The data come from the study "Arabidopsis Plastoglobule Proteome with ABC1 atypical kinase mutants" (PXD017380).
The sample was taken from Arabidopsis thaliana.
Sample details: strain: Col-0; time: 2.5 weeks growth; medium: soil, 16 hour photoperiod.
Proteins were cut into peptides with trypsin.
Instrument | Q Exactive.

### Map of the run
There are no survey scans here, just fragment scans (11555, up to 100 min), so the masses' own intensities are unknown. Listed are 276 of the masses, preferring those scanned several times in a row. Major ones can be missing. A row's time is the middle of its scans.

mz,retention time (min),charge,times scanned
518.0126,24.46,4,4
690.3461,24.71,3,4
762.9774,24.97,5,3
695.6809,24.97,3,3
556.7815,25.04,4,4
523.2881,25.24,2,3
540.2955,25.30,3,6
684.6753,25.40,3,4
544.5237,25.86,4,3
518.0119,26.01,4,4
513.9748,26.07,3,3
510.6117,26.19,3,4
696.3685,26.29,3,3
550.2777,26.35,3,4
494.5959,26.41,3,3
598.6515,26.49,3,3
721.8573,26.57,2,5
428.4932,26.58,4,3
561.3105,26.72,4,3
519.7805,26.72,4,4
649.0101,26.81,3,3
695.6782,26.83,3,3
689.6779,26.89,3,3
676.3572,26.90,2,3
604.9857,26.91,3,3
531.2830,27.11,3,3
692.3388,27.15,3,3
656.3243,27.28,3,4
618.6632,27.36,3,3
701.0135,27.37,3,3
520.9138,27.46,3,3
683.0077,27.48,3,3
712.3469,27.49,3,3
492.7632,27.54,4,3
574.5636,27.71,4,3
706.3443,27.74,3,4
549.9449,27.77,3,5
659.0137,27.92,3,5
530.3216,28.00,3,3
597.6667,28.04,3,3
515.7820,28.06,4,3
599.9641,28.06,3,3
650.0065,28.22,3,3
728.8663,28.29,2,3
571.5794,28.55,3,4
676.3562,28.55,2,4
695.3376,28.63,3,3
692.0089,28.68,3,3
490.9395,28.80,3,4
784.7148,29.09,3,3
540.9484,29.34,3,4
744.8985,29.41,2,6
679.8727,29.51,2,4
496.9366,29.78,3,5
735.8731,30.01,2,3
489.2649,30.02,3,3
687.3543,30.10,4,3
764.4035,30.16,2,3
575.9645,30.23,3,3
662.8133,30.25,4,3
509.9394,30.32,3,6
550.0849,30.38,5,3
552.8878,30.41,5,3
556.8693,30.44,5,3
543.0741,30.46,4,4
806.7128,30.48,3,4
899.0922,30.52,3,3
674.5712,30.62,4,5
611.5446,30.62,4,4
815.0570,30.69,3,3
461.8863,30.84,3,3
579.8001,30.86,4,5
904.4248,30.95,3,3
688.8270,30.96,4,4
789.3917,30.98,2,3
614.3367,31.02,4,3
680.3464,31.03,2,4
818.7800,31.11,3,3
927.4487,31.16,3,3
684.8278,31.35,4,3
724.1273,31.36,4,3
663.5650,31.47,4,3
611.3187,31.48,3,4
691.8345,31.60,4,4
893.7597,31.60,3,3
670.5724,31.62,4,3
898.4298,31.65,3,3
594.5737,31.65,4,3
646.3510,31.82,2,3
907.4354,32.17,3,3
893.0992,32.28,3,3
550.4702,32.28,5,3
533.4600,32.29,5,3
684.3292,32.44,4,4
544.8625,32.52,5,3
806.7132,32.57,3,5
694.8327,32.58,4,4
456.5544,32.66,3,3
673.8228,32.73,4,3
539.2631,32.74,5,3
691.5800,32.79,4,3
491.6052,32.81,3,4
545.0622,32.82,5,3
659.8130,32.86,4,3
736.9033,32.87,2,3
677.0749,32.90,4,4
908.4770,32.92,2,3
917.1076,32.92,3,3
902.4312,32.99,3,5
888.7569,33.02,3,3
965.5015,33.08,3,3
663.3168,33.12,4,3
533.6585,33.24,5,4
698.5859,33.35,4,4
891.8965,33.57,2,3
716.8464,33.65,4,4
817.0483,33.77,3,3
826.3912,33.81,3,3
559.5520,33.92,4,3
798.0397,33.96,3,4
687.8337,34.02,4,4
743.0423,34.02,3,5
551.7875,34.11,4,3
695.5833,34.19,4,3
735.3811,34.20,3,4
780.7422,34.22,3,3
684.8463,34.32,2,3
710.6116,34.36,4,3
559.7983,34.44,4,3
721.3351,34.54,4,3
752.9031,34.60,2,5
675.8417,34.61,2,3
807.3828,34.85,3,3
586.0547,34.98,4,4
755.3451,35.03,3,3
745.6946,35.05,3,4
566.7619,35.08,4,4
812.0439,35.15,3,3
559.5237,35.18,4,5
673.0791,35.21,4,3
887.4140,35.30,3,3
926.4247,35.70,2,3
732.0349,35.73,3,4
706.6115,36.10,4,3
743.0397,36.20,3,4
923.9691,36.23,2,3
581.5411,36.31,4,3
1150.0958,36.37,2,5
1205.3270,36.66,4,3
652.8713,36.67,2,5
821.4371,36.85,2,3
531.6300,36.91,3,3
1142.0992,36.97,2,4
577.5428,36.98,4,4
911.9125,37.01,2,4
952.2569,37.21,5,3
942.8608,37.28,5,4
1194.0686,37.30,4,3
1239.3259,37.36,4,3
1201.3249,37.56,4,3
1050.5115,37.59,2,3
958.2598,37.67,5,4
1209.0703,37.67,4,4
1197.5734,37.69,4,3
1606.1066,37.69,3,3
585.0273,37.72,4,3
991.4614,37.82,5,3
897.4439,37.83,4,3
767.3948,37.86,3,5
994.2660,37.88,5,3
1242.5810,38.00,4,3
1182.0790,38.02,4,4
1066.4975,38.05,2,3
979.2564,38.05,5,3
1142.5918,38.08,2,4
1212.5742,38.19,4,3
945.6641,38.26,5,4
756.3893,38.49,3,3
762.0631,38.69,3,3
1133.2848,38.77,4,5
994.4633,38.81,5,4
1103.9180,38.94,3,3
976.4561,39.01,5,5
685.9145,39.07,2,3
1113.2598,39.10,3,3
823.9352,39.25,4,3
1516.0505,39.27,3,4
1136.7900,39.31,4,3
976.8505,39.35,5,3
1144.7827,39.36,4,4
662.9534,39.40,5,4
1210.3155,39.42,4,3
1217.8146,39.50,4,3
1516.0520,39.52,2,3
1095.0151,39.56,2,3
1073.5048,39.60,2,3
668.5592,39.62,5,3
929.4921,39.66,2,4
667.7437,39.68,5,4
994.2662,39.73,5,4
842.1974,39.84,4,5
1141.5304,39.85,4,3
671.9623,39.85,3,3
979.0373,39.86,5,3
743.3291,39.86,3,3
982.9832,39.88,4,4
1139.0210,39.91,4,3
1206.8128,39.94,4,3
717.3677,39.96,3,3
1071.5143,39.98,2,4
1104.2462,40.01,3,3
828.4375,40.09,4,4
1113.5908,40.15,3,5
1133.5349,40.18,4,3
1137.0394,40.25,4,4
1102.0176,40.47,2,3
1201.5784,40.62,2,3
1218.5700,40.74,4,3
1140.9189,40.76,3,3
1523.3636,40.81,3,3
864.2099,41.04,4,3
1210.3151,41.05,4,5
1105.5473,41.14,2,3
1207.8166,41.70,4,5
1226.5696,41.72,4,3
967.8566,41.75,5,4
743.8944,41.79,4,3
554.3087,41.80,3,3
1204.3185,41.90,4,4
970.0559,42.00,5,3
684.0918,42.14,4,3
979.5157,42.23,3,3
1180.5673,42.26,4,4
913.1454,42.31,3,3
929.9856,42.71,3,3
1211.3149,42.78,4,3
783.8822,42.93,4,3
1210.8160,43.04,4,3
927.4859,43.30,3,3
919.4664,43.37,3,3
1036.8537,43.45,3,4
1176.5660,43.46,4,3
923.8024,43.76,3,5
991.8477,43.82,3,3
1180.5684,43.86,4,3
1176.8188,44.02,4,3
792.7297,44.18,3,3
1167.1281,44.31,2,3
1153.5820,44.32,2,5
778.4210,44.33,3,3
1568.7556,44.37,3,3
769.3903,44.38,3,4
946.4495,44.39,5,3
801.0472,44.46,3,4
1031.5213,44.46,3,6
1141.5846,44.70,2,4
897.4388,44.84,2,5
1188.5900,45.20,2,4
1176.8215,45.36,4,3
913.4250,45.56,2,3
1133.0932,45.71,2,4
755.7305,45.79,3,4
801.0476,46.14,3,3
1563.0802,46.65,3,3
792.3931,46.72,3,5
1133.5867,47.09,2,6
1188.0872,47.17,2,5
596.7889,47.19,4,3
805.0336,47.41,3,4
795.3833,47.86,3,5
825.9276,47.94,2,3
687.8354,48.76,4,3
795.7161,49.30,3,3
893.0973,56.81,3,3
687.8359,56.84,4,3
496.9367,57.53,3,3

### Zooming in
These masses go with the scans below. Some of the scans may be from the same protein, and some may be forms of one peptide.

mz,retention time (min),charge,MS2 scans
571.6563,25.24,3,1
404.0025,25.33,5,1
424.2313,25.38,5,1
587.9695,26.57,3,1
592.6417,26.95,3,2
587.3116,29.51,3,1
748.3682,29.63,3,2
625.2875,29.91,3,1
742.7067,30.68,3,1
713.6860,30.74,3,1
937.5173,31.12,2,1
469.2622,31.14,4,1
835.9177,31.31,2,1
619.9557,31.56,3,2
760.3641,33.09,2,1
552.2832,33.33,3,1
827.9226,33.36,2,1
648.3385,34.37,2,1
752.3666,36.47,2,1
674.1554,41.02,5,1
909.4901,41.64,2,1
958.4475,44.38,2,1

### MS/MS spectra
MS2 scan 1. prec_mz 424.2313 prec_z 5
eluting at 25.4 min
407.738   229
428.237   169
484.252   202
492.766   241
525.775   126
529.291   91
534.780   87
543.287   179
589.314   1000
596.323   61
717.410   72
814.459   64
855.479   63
Labelled peaks: no ion series assigned
Best hit: no peptide assigned

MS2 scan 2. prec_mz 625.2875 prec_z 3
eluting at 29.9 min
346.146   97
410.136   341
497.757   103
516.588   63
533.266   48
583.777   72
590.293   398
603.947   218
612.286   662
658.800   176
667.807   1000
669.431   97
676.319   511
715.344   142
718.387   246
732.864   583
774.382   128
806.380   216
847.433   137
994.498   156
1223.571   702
Labelled peaks:
* 410.136 = b3
* 497.757 = y10^2+
* 533.266 = y6
* 583.777 = y12^2+
* 590.293 = y7
* 612.286 = y13^2+
* 667.807 = y14-NH3^2+
* 676.319 = y14^2+
* 718.387 = y8
* 732.864 = y15^2+
* 774.382 = y16-CH4SO^2+
* 806.380 = y16^2+
* 847.433 = y9
* 994.498 = y10
* 1223.571 = y13
Best hit: DFM[+15.9949]IQGGDFEKGNGTGGK
Confidence: 99%
Also possible: none found
Protein: Photosynthetic NDH subunit of lumenal location 5, chloroplastic (PNSL5, Q9ASS6)

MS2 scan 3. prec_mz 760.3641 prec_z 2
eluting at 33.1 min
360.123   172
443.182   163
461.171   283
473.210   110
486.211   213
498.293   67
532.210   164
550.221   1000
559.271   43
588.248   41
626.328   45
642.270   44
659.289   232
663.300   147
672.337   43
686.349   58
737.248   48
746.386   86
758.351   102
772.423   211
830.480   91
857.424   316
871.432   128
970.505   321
Labelled peaks:
* 461.171 = internal-PM[+15.9949]SE
* 498.293 = b5
* 532.210 = y5-H2O
* 550.221 = y5
* 663.300 = y6
* 672.337 = b6
* 857.424 = b8
* 970.505 = b9
Best hit: VVIADC[+71.0371]GQLPM[+15.9949]SEA
Confidence: 35%
Also possible: VVIADC[+71.0371]GQLP[+15.9949]MSEA - 5%; something unlisted - 60%
The doubt is over which residue is modified.
Protein: Photosynthetic NDH subunit of lumenal location 5, chloroplastic (PNSL5, Q9ASS6), if the peptide is right

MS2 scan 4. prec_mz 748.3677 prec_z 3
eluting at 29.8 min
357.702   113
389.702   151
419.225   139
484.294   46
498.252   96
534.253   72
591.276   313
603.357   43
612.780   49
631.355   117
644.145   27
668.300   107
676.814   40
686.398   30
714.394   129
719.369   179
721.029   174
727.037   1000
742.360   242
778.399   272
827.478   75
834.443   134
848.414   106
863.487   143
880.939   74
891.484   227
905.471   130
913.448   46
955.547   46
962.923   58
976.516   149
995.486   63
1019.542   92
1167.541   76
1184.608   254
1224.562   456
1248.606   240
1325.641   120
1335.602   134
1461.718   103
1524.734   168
Labelled peaks:
* 389.702 = b6^2+
* 419.225 = y5
* 484.294 = b4
* 498.252 = y10^2+
* 534.253 = y6
* 591.276 = y7
* 612.780 = y13^2+
* 631.355 = b5
* 668.300 = y14-NH3^2+
* 676.814 = y14^2+
* 714.394 = b6-CH4SO
* 719.369 = y8
* 727.037 = precursor-CH4SO^3+
* 742.360 = precursor-H2O^3+
* 778.399 = b6
* 827.478 = b7-CH4SO
* 848.414 = y9
* 863.487 = a7
* 891.484 = b7
* 955.547 = b8-CH4SO
* 995.486 = y10
* 1019.542 = b8
* 1167.541 = y12
* 1184.608 = b11-CH4SO
* 1224.562 = y13
* 1248.606 = b11
* 1335.602 = y14-NH3
* 1524.734 = b13
Best hit: VIRDFM[+15.9949]IQGGDFEKGN[+0.9840]GTGGK
Confidence: 98%
Also possible: none found
Protein: Photosynthetic NDH subunit of lumenal location 5, chloroplastic (PNSL5, Q9ASS6)

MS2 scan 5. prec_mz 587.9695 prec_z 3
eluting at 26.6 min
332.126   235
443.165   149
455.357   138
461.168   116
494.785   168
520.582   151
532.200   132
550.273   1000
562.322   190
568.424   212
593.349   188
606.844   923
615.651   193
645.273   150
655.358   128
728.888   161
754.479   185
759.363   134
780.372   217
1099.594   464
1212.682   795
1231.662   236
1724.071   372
Labelled peaks:
* 332.126 = internal-PM[+15.9949]S
* 461.168 = internal-PM[+15.9949]SE
* 568.424 = b5
* 606.844 = b11^2+
* 728.888 = b13^2+
* 754.479 = b7
* 1099.594 = b10
* 1212.682 = b11
Best hit: KKVVIADC[+57.0215]GQLPM[+15.9949]SEA
Confidence: 90%
Also possible: none found
Protein: Photosynthetic NDH subunit of lumenal location 5, chloroplastic (PNSL5, Q9ASS6)

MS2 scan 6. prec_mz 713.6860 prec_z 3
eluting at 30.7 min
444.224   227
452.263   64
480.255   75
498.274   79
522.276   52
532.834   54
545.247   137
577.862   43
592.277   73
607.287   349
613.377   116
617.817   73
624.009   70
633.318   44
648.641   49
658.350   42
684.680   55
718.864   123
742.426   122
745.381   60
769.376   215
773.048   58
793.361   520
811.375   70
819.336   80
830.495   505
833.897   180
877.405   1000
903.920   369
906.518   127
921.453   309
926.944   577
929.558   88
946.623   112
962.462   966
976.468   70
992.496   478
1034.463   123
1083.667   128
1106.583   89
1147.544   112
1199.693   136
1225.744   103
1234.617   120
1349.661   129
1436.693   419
Labelled peaks:
* 444.224 = y4
* 607.287 = y5
* 617.817 = y10^2+
* 684.680 = y18^3+
* 769.376 = y13^2+
* 793.361 = y6
* 833.897 = y14^2+
* 877.405 = y15^2+
* 921.453 = y7
* 926.944 = y16^2+
* 962.462 = y17^2+
* 992.496 = y8
* 1034.463 = b10
* 1147.544 = b11
* 1234.617 = y10
* 1349.661 = y11
* 1436.693 = y12
Best hit: SKAVSETSDELAKWYGPDR
Confidence: 99%
Also possible: none found
Protein: Chlorophyll a-b binding protein CP26, chloroplastic (LHCB5, Q9XF89)

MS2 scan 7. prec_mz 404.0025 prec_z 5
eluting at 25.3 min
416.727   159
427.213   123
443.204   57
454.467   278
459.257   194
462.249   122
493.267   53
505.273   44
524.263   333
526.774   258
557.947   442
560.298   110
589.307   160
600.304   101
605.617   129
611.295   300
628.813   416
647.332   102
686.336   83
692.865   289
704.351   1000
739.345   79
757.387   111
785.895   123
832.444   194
Labelled peaks:
* 416.727 = y7^2+
* 462.249 = y12^3+
* 524.263 = y14^3+
* 526.774 = y9^2+
* 557.947 = y15^3+
* 560.298 = y4
* 600.304 = y10^2+
* 611.295 = y16^3+
* 628.813 = y11^2+
* 647.332 = y5
* 686.336 = y6-H2O
* 692.865 = y12^2+
* 704.351 = y6
* 757.387 = y13^2+
* 785.895 = y14^2+
* 832.444 = y7
Best hit: ALC[+57.0215]TGEKGFGYKGSTFHR
Confidence: 99%
Also possible: none found
Protein: Photosynthetic NDH subunit of lumenal location 5, chloroplastic (PNSL5, Q9ASS6)

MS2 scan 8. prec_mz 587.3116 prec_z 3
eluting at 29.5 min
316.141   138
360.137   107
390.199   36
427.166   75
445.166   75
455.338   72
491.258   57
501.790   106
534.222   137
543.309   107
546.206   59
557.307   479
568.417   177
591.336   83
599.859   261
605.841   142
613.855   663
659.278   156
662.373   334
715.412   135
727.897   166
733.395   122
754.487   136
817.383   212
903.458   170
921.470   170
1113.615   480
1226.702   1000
Labelled peaks:
* 360.137 = internal-C[+71.0371]GQ
* 455.338 = b4
* 534.222 = y5
* 557.307 = b10^2+
* 568.417 = b5
* 613.855 = b11^2+
* 662.373 = b12^2+
* 727.897 = b13^2+
* 754.487 = b7
* 1113.615 = b10
* 1226.702 = b11
Best hit: KKVVIADC[+71.0371]GQLPMSEA
Confidence: 40%
Also possible: something unlisted - 60%
Protein: Photosynthetic NDH subunit of lumenal location 5, chloroplastic (PNSL5, Q9ASS6), if the peptide is right

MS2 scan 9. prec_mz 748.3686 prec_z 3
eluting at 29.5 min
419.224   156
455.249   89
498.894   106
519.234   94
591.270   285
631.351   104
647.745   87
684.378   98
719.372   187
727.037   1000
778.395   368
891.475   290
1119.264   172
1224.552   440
The same precursor as scan 4 and at about the same time. Shared peaks include scan 4's b5, b6, b7, y5, y7, y8 and y13.
Labelled peaks:
* 419.224 = y5
* 591.270 = y7
* 631.351 = b5
* 719.372 = y8
* 778.395 = b6
* 891.475 = b7
* 1224.552 = y13
Best hit: VIRDFM[+15.9949]IQGGDFEKGN[+0.9840]GTGGK
Confidence: 90%
Also possible: none found
Protein: Photosynthetic NDH subunit of lumenal location 5, chloroplastic (PNSL5, Q9ASS6)

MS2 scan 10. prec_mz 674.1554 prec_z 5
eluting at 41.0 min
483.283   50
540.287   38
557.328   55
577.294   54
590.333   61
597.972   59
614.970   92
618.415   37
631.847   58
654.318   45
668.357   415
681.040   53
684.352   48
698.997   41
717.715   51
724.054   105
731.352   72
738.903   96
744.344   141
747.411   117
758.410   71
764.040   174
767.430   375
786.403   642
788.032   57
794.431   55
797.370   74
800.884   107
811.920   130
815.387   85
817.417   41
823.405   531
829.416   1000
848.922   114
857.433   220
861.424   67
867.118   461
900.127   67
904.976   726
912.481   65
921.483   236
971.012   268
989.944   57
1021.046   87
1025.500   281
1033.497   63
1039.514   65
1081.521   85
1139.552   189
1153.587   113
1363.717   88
Labelled peaks:
* 540.287 = b5
* 668.357 = b6
* 744.344 = y12^2+
* 767.430 = b7
* 786.403 = y20^3+
* 800.884 = y13^2+
* 829.416 = y21^3+
* 848.922 = y14-NH3^2+
* 857.433 = y14^2+
* 867.118 = y22^3+
* 900.127 = y23^3+
* 912.481 = y15-H2O^2+
* 921.483 = y15^2+
* 971.012 = y16^2+
Best hit: HVVFGQVIEGMEVVKLIEEQETDRGDRPR picked at isotope +1
Confidence: 90%
Also possible: none found
Protein: Photosynthetic NDH subunit of lumenal location 5, chloroplastic (PNSL5, Q9ASS6)

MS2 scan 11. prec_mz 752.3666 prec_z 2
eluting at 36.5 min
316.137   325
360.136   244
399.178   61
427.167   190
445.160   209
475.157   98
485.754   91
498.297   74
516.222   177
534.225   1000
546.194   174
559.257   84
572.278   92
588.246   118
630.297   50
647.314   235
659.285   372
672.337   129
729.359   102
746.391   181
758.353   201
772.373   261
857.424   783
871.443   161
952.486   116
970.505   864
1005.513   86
Labelled peaks:
* 316.137 = internal-PMS
* 360.136 = internal-C[+71.0371]GQ
* 498.297 = b5
* 516.222 = y5-H2O
* 534.225 = y5
* 647.314 = y6
* 672.337 = b6
* 729.359 = b7
* 758.353 = y7-NH3
* 857.424 = b8
* 952.486 = b9-H2O
* 970.505 = b9
Best hit: VVIADC[+71.0371]GQLPMSEA
Confidence: 40%
Also possible: something unlisted - 60%
Protein: Photosynthetic NDH subunit of lumenal location 5, chloroplastic (PNSL5, Q9ASS6), if the peptide is right

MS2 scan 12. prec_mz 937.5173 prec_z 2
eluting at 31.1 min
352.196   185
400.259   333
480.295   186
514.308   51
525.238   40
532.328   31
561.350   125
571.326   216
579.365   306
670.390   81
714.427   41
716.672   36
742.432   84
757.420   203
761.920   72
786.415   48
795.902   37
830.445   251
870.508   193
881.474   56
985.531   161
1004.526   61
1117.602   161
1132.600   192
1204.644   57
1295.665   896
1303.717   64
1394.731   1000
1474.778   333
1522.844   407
Labelled peaks:
* 352.196 = b3
* 400.259 = y4
* 480.295 = b4
* 514.308 = y5
* 525.238 = internal-VYFD
* 561.350 = b5-H2O
* 571.326 = y6
* 579.365 = b5
* 670.390 = y7
* 714.427 = a6
* 742.432 = b6
* 757.420 = y8
* 761.920 = y14^2+
* 786.415 = b14^2+
* 830.445 = y15^2+
* 870.508 = y9
* 985.531 = y10
* 1004.526 = b8
* 1117.602 = b9
* 1132.600 = y11
* 1204.644 = b10
* 1295.665 = y12
* 1303.717 = b11
* 1394.731 = y13
* 1474.778 = b13
* 1522.844 = y14
Best hit: ITHKVYFDISVGNPVGK
Confidence: 99%
Also possible: none found
Protein: Photosynthetic NDH subunit of lumenal location 5, chloroplastic (PNSL5, Q9ASS6)

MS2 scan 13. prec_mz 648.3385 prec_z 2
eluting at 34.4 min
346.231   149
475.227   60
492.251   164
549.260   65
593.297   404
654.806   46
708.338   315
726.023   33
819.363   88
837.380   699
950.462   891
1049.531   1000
Labelled peaks:
* 475.227 = y4-NH3
* 492.251 = y4
* 593.297 = y5
* 708.338 = y6
* 819.363 = y7-H2O
* 837.380 = y7
* 950.462 = y8
* 1049.531 = y9
Best hit: FVVLEDTPYGR
Confidence: 99%
Also possible: none found
Protein: Thylakoid lumenal 17.9 kDa protein, chloroplastic (At4g24930, Q9SW33)

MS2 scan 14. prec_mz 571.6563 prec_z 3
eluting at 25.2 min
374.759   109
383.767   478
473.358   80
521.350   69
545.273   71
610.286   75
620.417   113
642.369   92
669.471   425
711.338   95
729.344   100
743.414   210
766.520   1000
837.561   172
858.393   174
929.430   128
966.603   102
Labelled peaks:
* 383.767 = y7^2+
* 521.350 = internal-PPVKV
* 620.417 = internal-PPVKVV
* 642.369 = y12^2+
* 669.471 = y6
* 729.344 = b7-H2O
* 743.414 = y14^2+
* 766.520 = y7
* 837.561 = y8
* 858.393 = b8-H2O
* 929.430 = b9-H2O
* 966.603 = y9
Best hit: QVTTDTTEAPPVKVVK
Confidence: 90%
Also possible: none found
Protein: Ferredoxin--NADP reductase, leaf isozyme 1, chloroplastic (LFNR1, Q9FKW6)

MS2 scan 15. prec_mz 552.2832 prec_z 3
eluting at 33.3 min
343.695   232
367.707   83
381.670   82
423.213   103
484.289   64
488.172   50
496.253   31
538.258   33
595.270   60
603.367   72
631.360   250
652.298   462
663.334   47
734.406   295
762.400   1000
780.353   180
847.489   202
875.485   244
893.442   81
Labelled peaks:
* 484.289 = b4
* 538.258 = y4
* 595.270 = y5
* 603.367 = a5
* 631.360 = b5
* 652.298 = y6
* 734.406 = a6
* 762.400 = b6
* 780.353 = y7
* 847.489 = a7
* 875.485 = b7
* 893.442 = y8
Best hit: VIRDFMIQGGDFEK
Confidence: 99%
Also possible: none found
Protein: Photosynthetic NDH subunit of lumenal location 5, chloroplastic (PNSL5, Q9ASS6)

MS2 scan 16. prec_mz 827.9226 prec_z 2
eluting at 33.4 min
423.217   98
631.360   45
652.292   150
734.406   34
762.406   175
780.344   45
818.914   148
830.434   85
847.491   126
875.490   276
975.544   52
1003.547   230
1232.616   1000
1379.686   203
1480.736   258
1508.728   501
The same neutral mass as scan 15, at another charge and at about the same time. The peaks in common include scan 15's b5, b6, b7, y6 and y7.
Labelled peaks:
* 423.217 = y3
* 631.360 = b5
* 652.292 = y6
* 734.406 = a6
* 762.406 = b6
* 780.344 = y7
* 818.914 = precursor-H2O^2+
* 847.491 = a7
* 875.490 = b7
* 975.544 = a8
* 1003.547 = b8
* 1232.616 = b11
* 1379.686 = b12
* 1480.736 = a13
* 1508.728 = b13
Best hit: VIRDFMIQGGDFEK
Confidence: 99%
Also possible: none found
Protein: Photosynthetic NDH subunit of lumenal location 5, chloroplastic (PNSL5, Q9ASS6)

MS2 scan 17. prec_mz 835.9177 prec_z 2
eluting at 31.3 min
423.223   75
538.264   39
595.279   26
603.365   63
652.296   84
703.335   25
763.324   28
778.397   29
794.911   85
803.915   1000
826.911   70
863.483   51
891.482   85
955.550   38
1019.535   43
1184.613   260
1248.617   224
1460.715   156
Compared with scan 16, this peptide measures about 15.99 Da heavier. Recurring here: scan 16's y3 and y6. Moved by the same mass: that scan's b6 to 778.397, b7 to 891.482, b8 to 1019.535, b11 to 1248.617.
Labelled peaks:
* 423.223 = y3
* 538.264 = y4
* 595.279 = y5
* 652.296 = y6
* 763.324 = y7-NH3
* 778.397 = b6
* 803.915 = precursor-CH4SO^2+
* 826.911 = precursor-H2O^2+
* 863.483 = a7
* 891.482 = b7
* 1019.535 = b8
* 1184.613 = b11-CH4SO
* 1248.617 = b11
Best hit: VIRDFM[+15.9949]IQGGDFEK
Confidence: 90%
Also possible: none found
Protein: Photosynthetic NDH subunit of lumenal location 5, chloroplastic (PNSL5, Q9ASS6)

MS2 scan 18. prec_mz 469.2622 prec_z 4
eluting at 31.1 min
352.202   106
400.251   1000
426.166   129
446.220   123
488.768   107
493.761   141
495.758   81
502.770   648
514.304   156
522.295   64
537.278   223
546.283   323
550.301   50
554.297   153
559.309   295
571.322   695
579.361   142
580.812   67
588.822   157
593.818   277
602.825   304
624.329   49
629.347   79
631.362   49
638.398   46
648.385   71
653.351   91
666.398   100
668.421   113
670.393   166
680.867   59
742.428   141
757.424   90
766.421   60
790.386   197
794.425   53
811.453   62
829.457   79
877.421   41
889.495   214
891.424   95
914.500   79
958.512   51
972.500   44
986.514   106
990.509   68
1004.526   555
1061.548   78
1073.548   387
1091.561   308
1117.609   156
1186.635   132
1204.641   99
Same neutral mass as scan 12, in a different charge state and at about the same time. Shared peaks include that scan's b6, b8, b9, b10, y5, y6, y7 and y8.
Labelled peaks:
* 352.202 = b3
* 426.166 = internal-YFD
* 493.761 = b8-H2O^2+
* 502.770 = b8^2+
* 514.304 = y5
* 550.301 = b9-H2O^2+
* 554.297 = y6-NH3
* 559.309 = b9^2+
* 571.322 = y6
* 579.361 = b5
* 593.818 = b10-H2O^2+
* 602.825 = b10^2+
* 670.393 = y7
* 680.867 = b12^2+
* 742.428 = b6
* 757.424 = y8
* 889.495 = b7
* 986.514 = b8-H2O
* 1004.526 = b8
* 1117.609 = b9
* 1186.635 = b10-H2O
* 1204.641 = b10
Best hit: ITHKVYFDISVGNPVGK
Confidence: 99%
Also possible: none found
Protein: Photosynthetic NDH subunit of lumenal location 5, chloroplastic (PNSL5, Q9ASS6)

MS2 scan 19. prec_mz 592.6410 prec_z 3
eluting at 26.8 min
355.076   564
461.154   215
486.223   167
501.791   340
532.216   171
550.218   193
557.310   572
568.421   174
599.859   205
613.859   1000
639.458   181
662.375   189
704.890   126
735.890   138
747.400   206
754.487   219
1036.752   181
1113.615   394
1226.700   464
Labelled peaks:
* 486.223 = y5-CH4SO
* 532.216 = y5-H2O
* 550.218 = y5
* 557.310 = b10^2+
* 568.421 = b5
* 613.859 = b11^2+
* 639.458 = b6
* 662.375 = b12^2+
* 735.890 = b13^2+
* 754.487 = b7
* 1113.615 = b10
* 1226.700 = b11
Best hit: KKVVIADC[+71.0371]GQLPM[+15.9949]SEA
Confidence: 35%
Also possible: something unlisted - 65%
Protein: Photosynthetic NDH subunit of lumenal location 5, chloroplastic (PNSL5, Q9ASS6), if the peptide is right

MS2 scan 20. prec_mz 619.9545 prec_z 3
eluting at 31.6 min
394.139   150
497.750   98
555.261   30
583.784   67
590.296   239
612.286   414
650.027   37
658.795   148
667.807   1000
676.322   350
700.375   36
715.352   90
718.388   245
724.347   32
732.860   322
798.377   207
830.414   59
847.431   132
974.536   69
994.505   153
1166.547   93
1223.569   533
Against scan 2, the neutral mass is about 16.00 Da lighter. The peaks in common include scan 2's y9, y10, y10^2+, y12^2+, y13, y13^2+, y14^2+ and y15^2+. Moved by the same mass, divided by the ion's charge: that scan's b3 to 394.139, y16^2+ to 798.377.
Labelled peaks:
* 394.139 = b3
* 497.750 = y10^2+
* 555.261 = y11^2+
* 583.784 = y12^2+
* 590.296 = y7
* 612.286 = y13^2+
* 667.807 = y14-NH3^2+
* 676.322 = y14^2+
* 700.375 = y8-H2O
* 718.388 = y8
* 724.347 = y15-NH3^2+
* 732.860 = y15^2+
* 798.377 = y16^2+
* 830.414 = y9-NH3
* 847.431 = y9
* 994.505 = y10
* 1166.547 = y12
* 1223.569 = y13
Best hit: DFMIQGGDFEKGNGTGGK
Confidence: 99%
Also possible: none found
Protein: Photosynthetic NDH subunit of lumenal location 5, chloroplastic (PNSL5, Q9ASS6)

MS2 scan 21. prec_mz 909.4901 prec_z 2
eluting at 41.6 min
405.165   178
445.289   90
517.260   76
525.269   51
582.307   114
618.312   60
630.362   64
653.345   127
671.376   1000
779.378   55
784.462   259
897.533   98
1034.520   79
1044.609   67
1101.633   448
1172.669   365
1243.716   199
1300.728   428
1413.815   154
Labelled peaks:
* 405.165 = b3
* 525.269 = internal-PEALN
* 582.307 = b6-CH4SO
* 653.345 = b7-CH4SO
* 671.376 = y6
* 784.462 = y7
* 897.533 = y8
* 1034.520 = b10
* 1044.609 = y9
* 1101.633 = y10
* 1172.669 = y11
* 1243.716 = y12
* 1300.728 = y13
* 1413.815 = y14
Best hit: WAM[+15.9949]LGAAGFIIPEALNK
Confidence: 99%
Also possible: none found
Protein: Chlorophyll a-b binding protein CP26, chloroplastic (LHCB5, Q9XF89)

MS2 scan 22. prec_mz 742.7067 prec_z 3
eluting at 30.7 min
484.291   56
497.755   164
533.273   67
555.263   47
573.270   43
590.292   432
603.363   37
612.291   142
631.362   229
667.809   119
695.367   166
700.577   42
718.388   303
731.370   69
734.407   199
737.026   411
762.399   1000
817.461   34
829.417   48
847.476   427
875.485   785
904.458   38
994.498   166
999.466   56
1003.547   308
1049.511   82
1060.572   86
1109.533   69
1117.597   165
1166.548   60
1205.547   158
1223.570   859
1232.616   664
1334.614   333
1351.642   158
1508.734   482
Compared with scan 20, the neutral mass is about 368.26 Da heavier. The peaks in common include that scan's y7, y8, y10, y10^2+, y11^2+, y12, y13 and y13^2+. Shifted by that mass: that scan's b3 to 762.399 (b6 here).
Labelled peaks:
* 484.291 = b4
* 497.755 = y10^2+
* 533.273 = y6
* 555.263 = y11^2+
* 573.270 = y7-NH3
* 590.292 = y7
* 603.363 = a5
* 612.291 = y13^2+
* 631.362 = b5
* 667.809 = y14-NH3^2+
* 718.388 = y8
* 734.407 = a6
* 737.026 = precursor-NH3^3+
* 762.399 = b6
* 829.417 = y9-H2O
* 875.485 = b7
* 904.458 = b16^2+
* 994.498 = y10
* 1003.547 = b8
* 1060.572 = b9
* 1109.533 = y11
* 1117.597 = b10
* 1166.548 = y12
* 1205.547 = y13-H2O
* 1223.570 = y13
* 1232.616 = b11
* 1334.614 = y14-NH3
* 1351.642 = y14
* 1508.734 = b13
Best hit: VIRDFMIQGGDFEKGNGTGGK
Confidence: 99%
Also possible: none found
Protein: Photosynthetic NDH subunit of lumenal location 5, chloroplastic (PNSL5, Q9ASS6)

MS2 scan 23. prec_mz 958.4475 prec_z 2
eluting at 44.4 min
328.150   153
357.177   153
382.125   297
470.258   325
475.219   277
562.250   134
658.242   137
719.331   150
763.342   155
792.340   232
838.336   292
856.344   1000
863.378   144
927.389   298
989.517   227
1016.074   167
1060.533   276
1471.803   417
Labelled peaks:
* 357.177 = internal-IDQ
* 382.125 = y3
* 470.258 = b4
* 475.219 = internal-PTFE
* 562.250 = internal-PTFES
* 658.242 = y5
* 792.340 = y7-CH4SO
* 838.336 = y7-H2O
* 856.344 = y7
* 863.378 = y8-CH4SO
* 927.389 = y8
* 989.517 = b8
* 1060.533 = b9
Best hit: LIDQLGWYAPTFESM[+15.9949]E
Confidence: 90%
Also possible: none found
Protein: Thylakoid lumenal 17.9 kDa protein, chloroplastic (At4g24930, Q9SW33)

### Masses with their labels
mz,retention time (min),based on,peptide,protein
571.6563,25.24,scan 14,QVTTDTTEAPPVKVVK,LFNR1
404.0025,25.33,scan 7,ALC[+57.0215]TGEKGFGYKGSTFHR,PNSL5
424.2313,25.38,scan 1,unknown,-
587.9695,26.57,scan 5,KKVVIADC[+57.0215]GQLPM[+15.9949]SEA,PNSL5
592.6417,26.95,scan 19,KKVVIADC[+71.0371]GQLPM[+15.9949]SEA (only a guess),"PNSL5, if the peptide is right"
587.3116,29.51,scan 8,KKVVIADC[+71.0371]GQLPMSEA (only a guess),"PNSL5, if the peptide is right"
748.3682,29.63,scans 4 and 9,VIRDFM[+15.9949]IQGGDFEKGN[+0.9840]GTGGK,PNSL5
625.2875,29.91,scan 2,DFM[+15.9949]IQGGDFEKGNGTGGK,PNSL5
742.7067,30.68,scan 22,VIRDFMIQGGDFEKGNGTGGK,PNSL5
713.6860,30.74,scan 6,SKAVSETSDELAKWYGPDR,LHCB5
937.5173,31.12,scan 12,ITHKVYFDISVGNPVGK,PNSL5
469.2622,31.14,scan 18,ITHKVYFDISVGNPVGK,PNSL5
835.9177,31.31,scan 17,VIRDFM[+15.9949]IQGGDFEK,PNSL5
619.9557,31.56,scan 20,DFMIQGGDFEKGNGTGGK,PNSL5
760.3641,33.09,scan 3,VVIADC[+71.0371]GQLPM[+15.9949]SEA (only a guess),"PNSL5, if the peptide is right"
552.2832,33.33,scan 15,VIRDFMIQGGDFEK,PNSL5
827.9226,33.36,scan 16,VIRDFMIQGGDFEK,PNSL5
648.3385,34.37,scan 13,FVVLEDTPYGR,At4g24930
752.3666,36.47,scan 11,VVIADC[+71.0371]GQLPMSEA (only a guess),"PNSL5, if the peptide is right"
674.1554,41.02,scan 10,HVVFGQVIEGMEVVKLIEEQETDRGDRPR picked at isotope +1,PNSL5
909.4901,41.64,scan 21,WAM[+15.9949]LGAAGFIIPEALNK,LHCB5
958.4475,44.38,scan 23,LIDQLGWYAPTFESM[+15.9949]E,At4g24930

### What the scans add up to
- Scans 2, 4, 5, 7, 9, 10, 12, 15, 16, 17, 18, 20 and 22: 7 peptides of Photosynthetic NDH subunit of lumenal location 5, chloroplastic (PNSL5, Q9ASS6). These scans cover residues 88-104, 127-165 and 215-259 of its 259 residues. Scans 3, 8, 11 and 19 may belong here too.
- Scans 6 and 21: 2 peptides of Chlorophyll a-b binding protein CP26, chloroplastic (LHCB5, Q9XF89). These scans cover residues 49-67 and 120-136 of its 280 residues.
- Scans 13 and 23: 2 peptides of Thylakoid lumenal 17.9 kDa protein, chloroplastic (At4g24930, Q9SW33). These scans cover residues 143-153 and 210-225 of its 225 residues.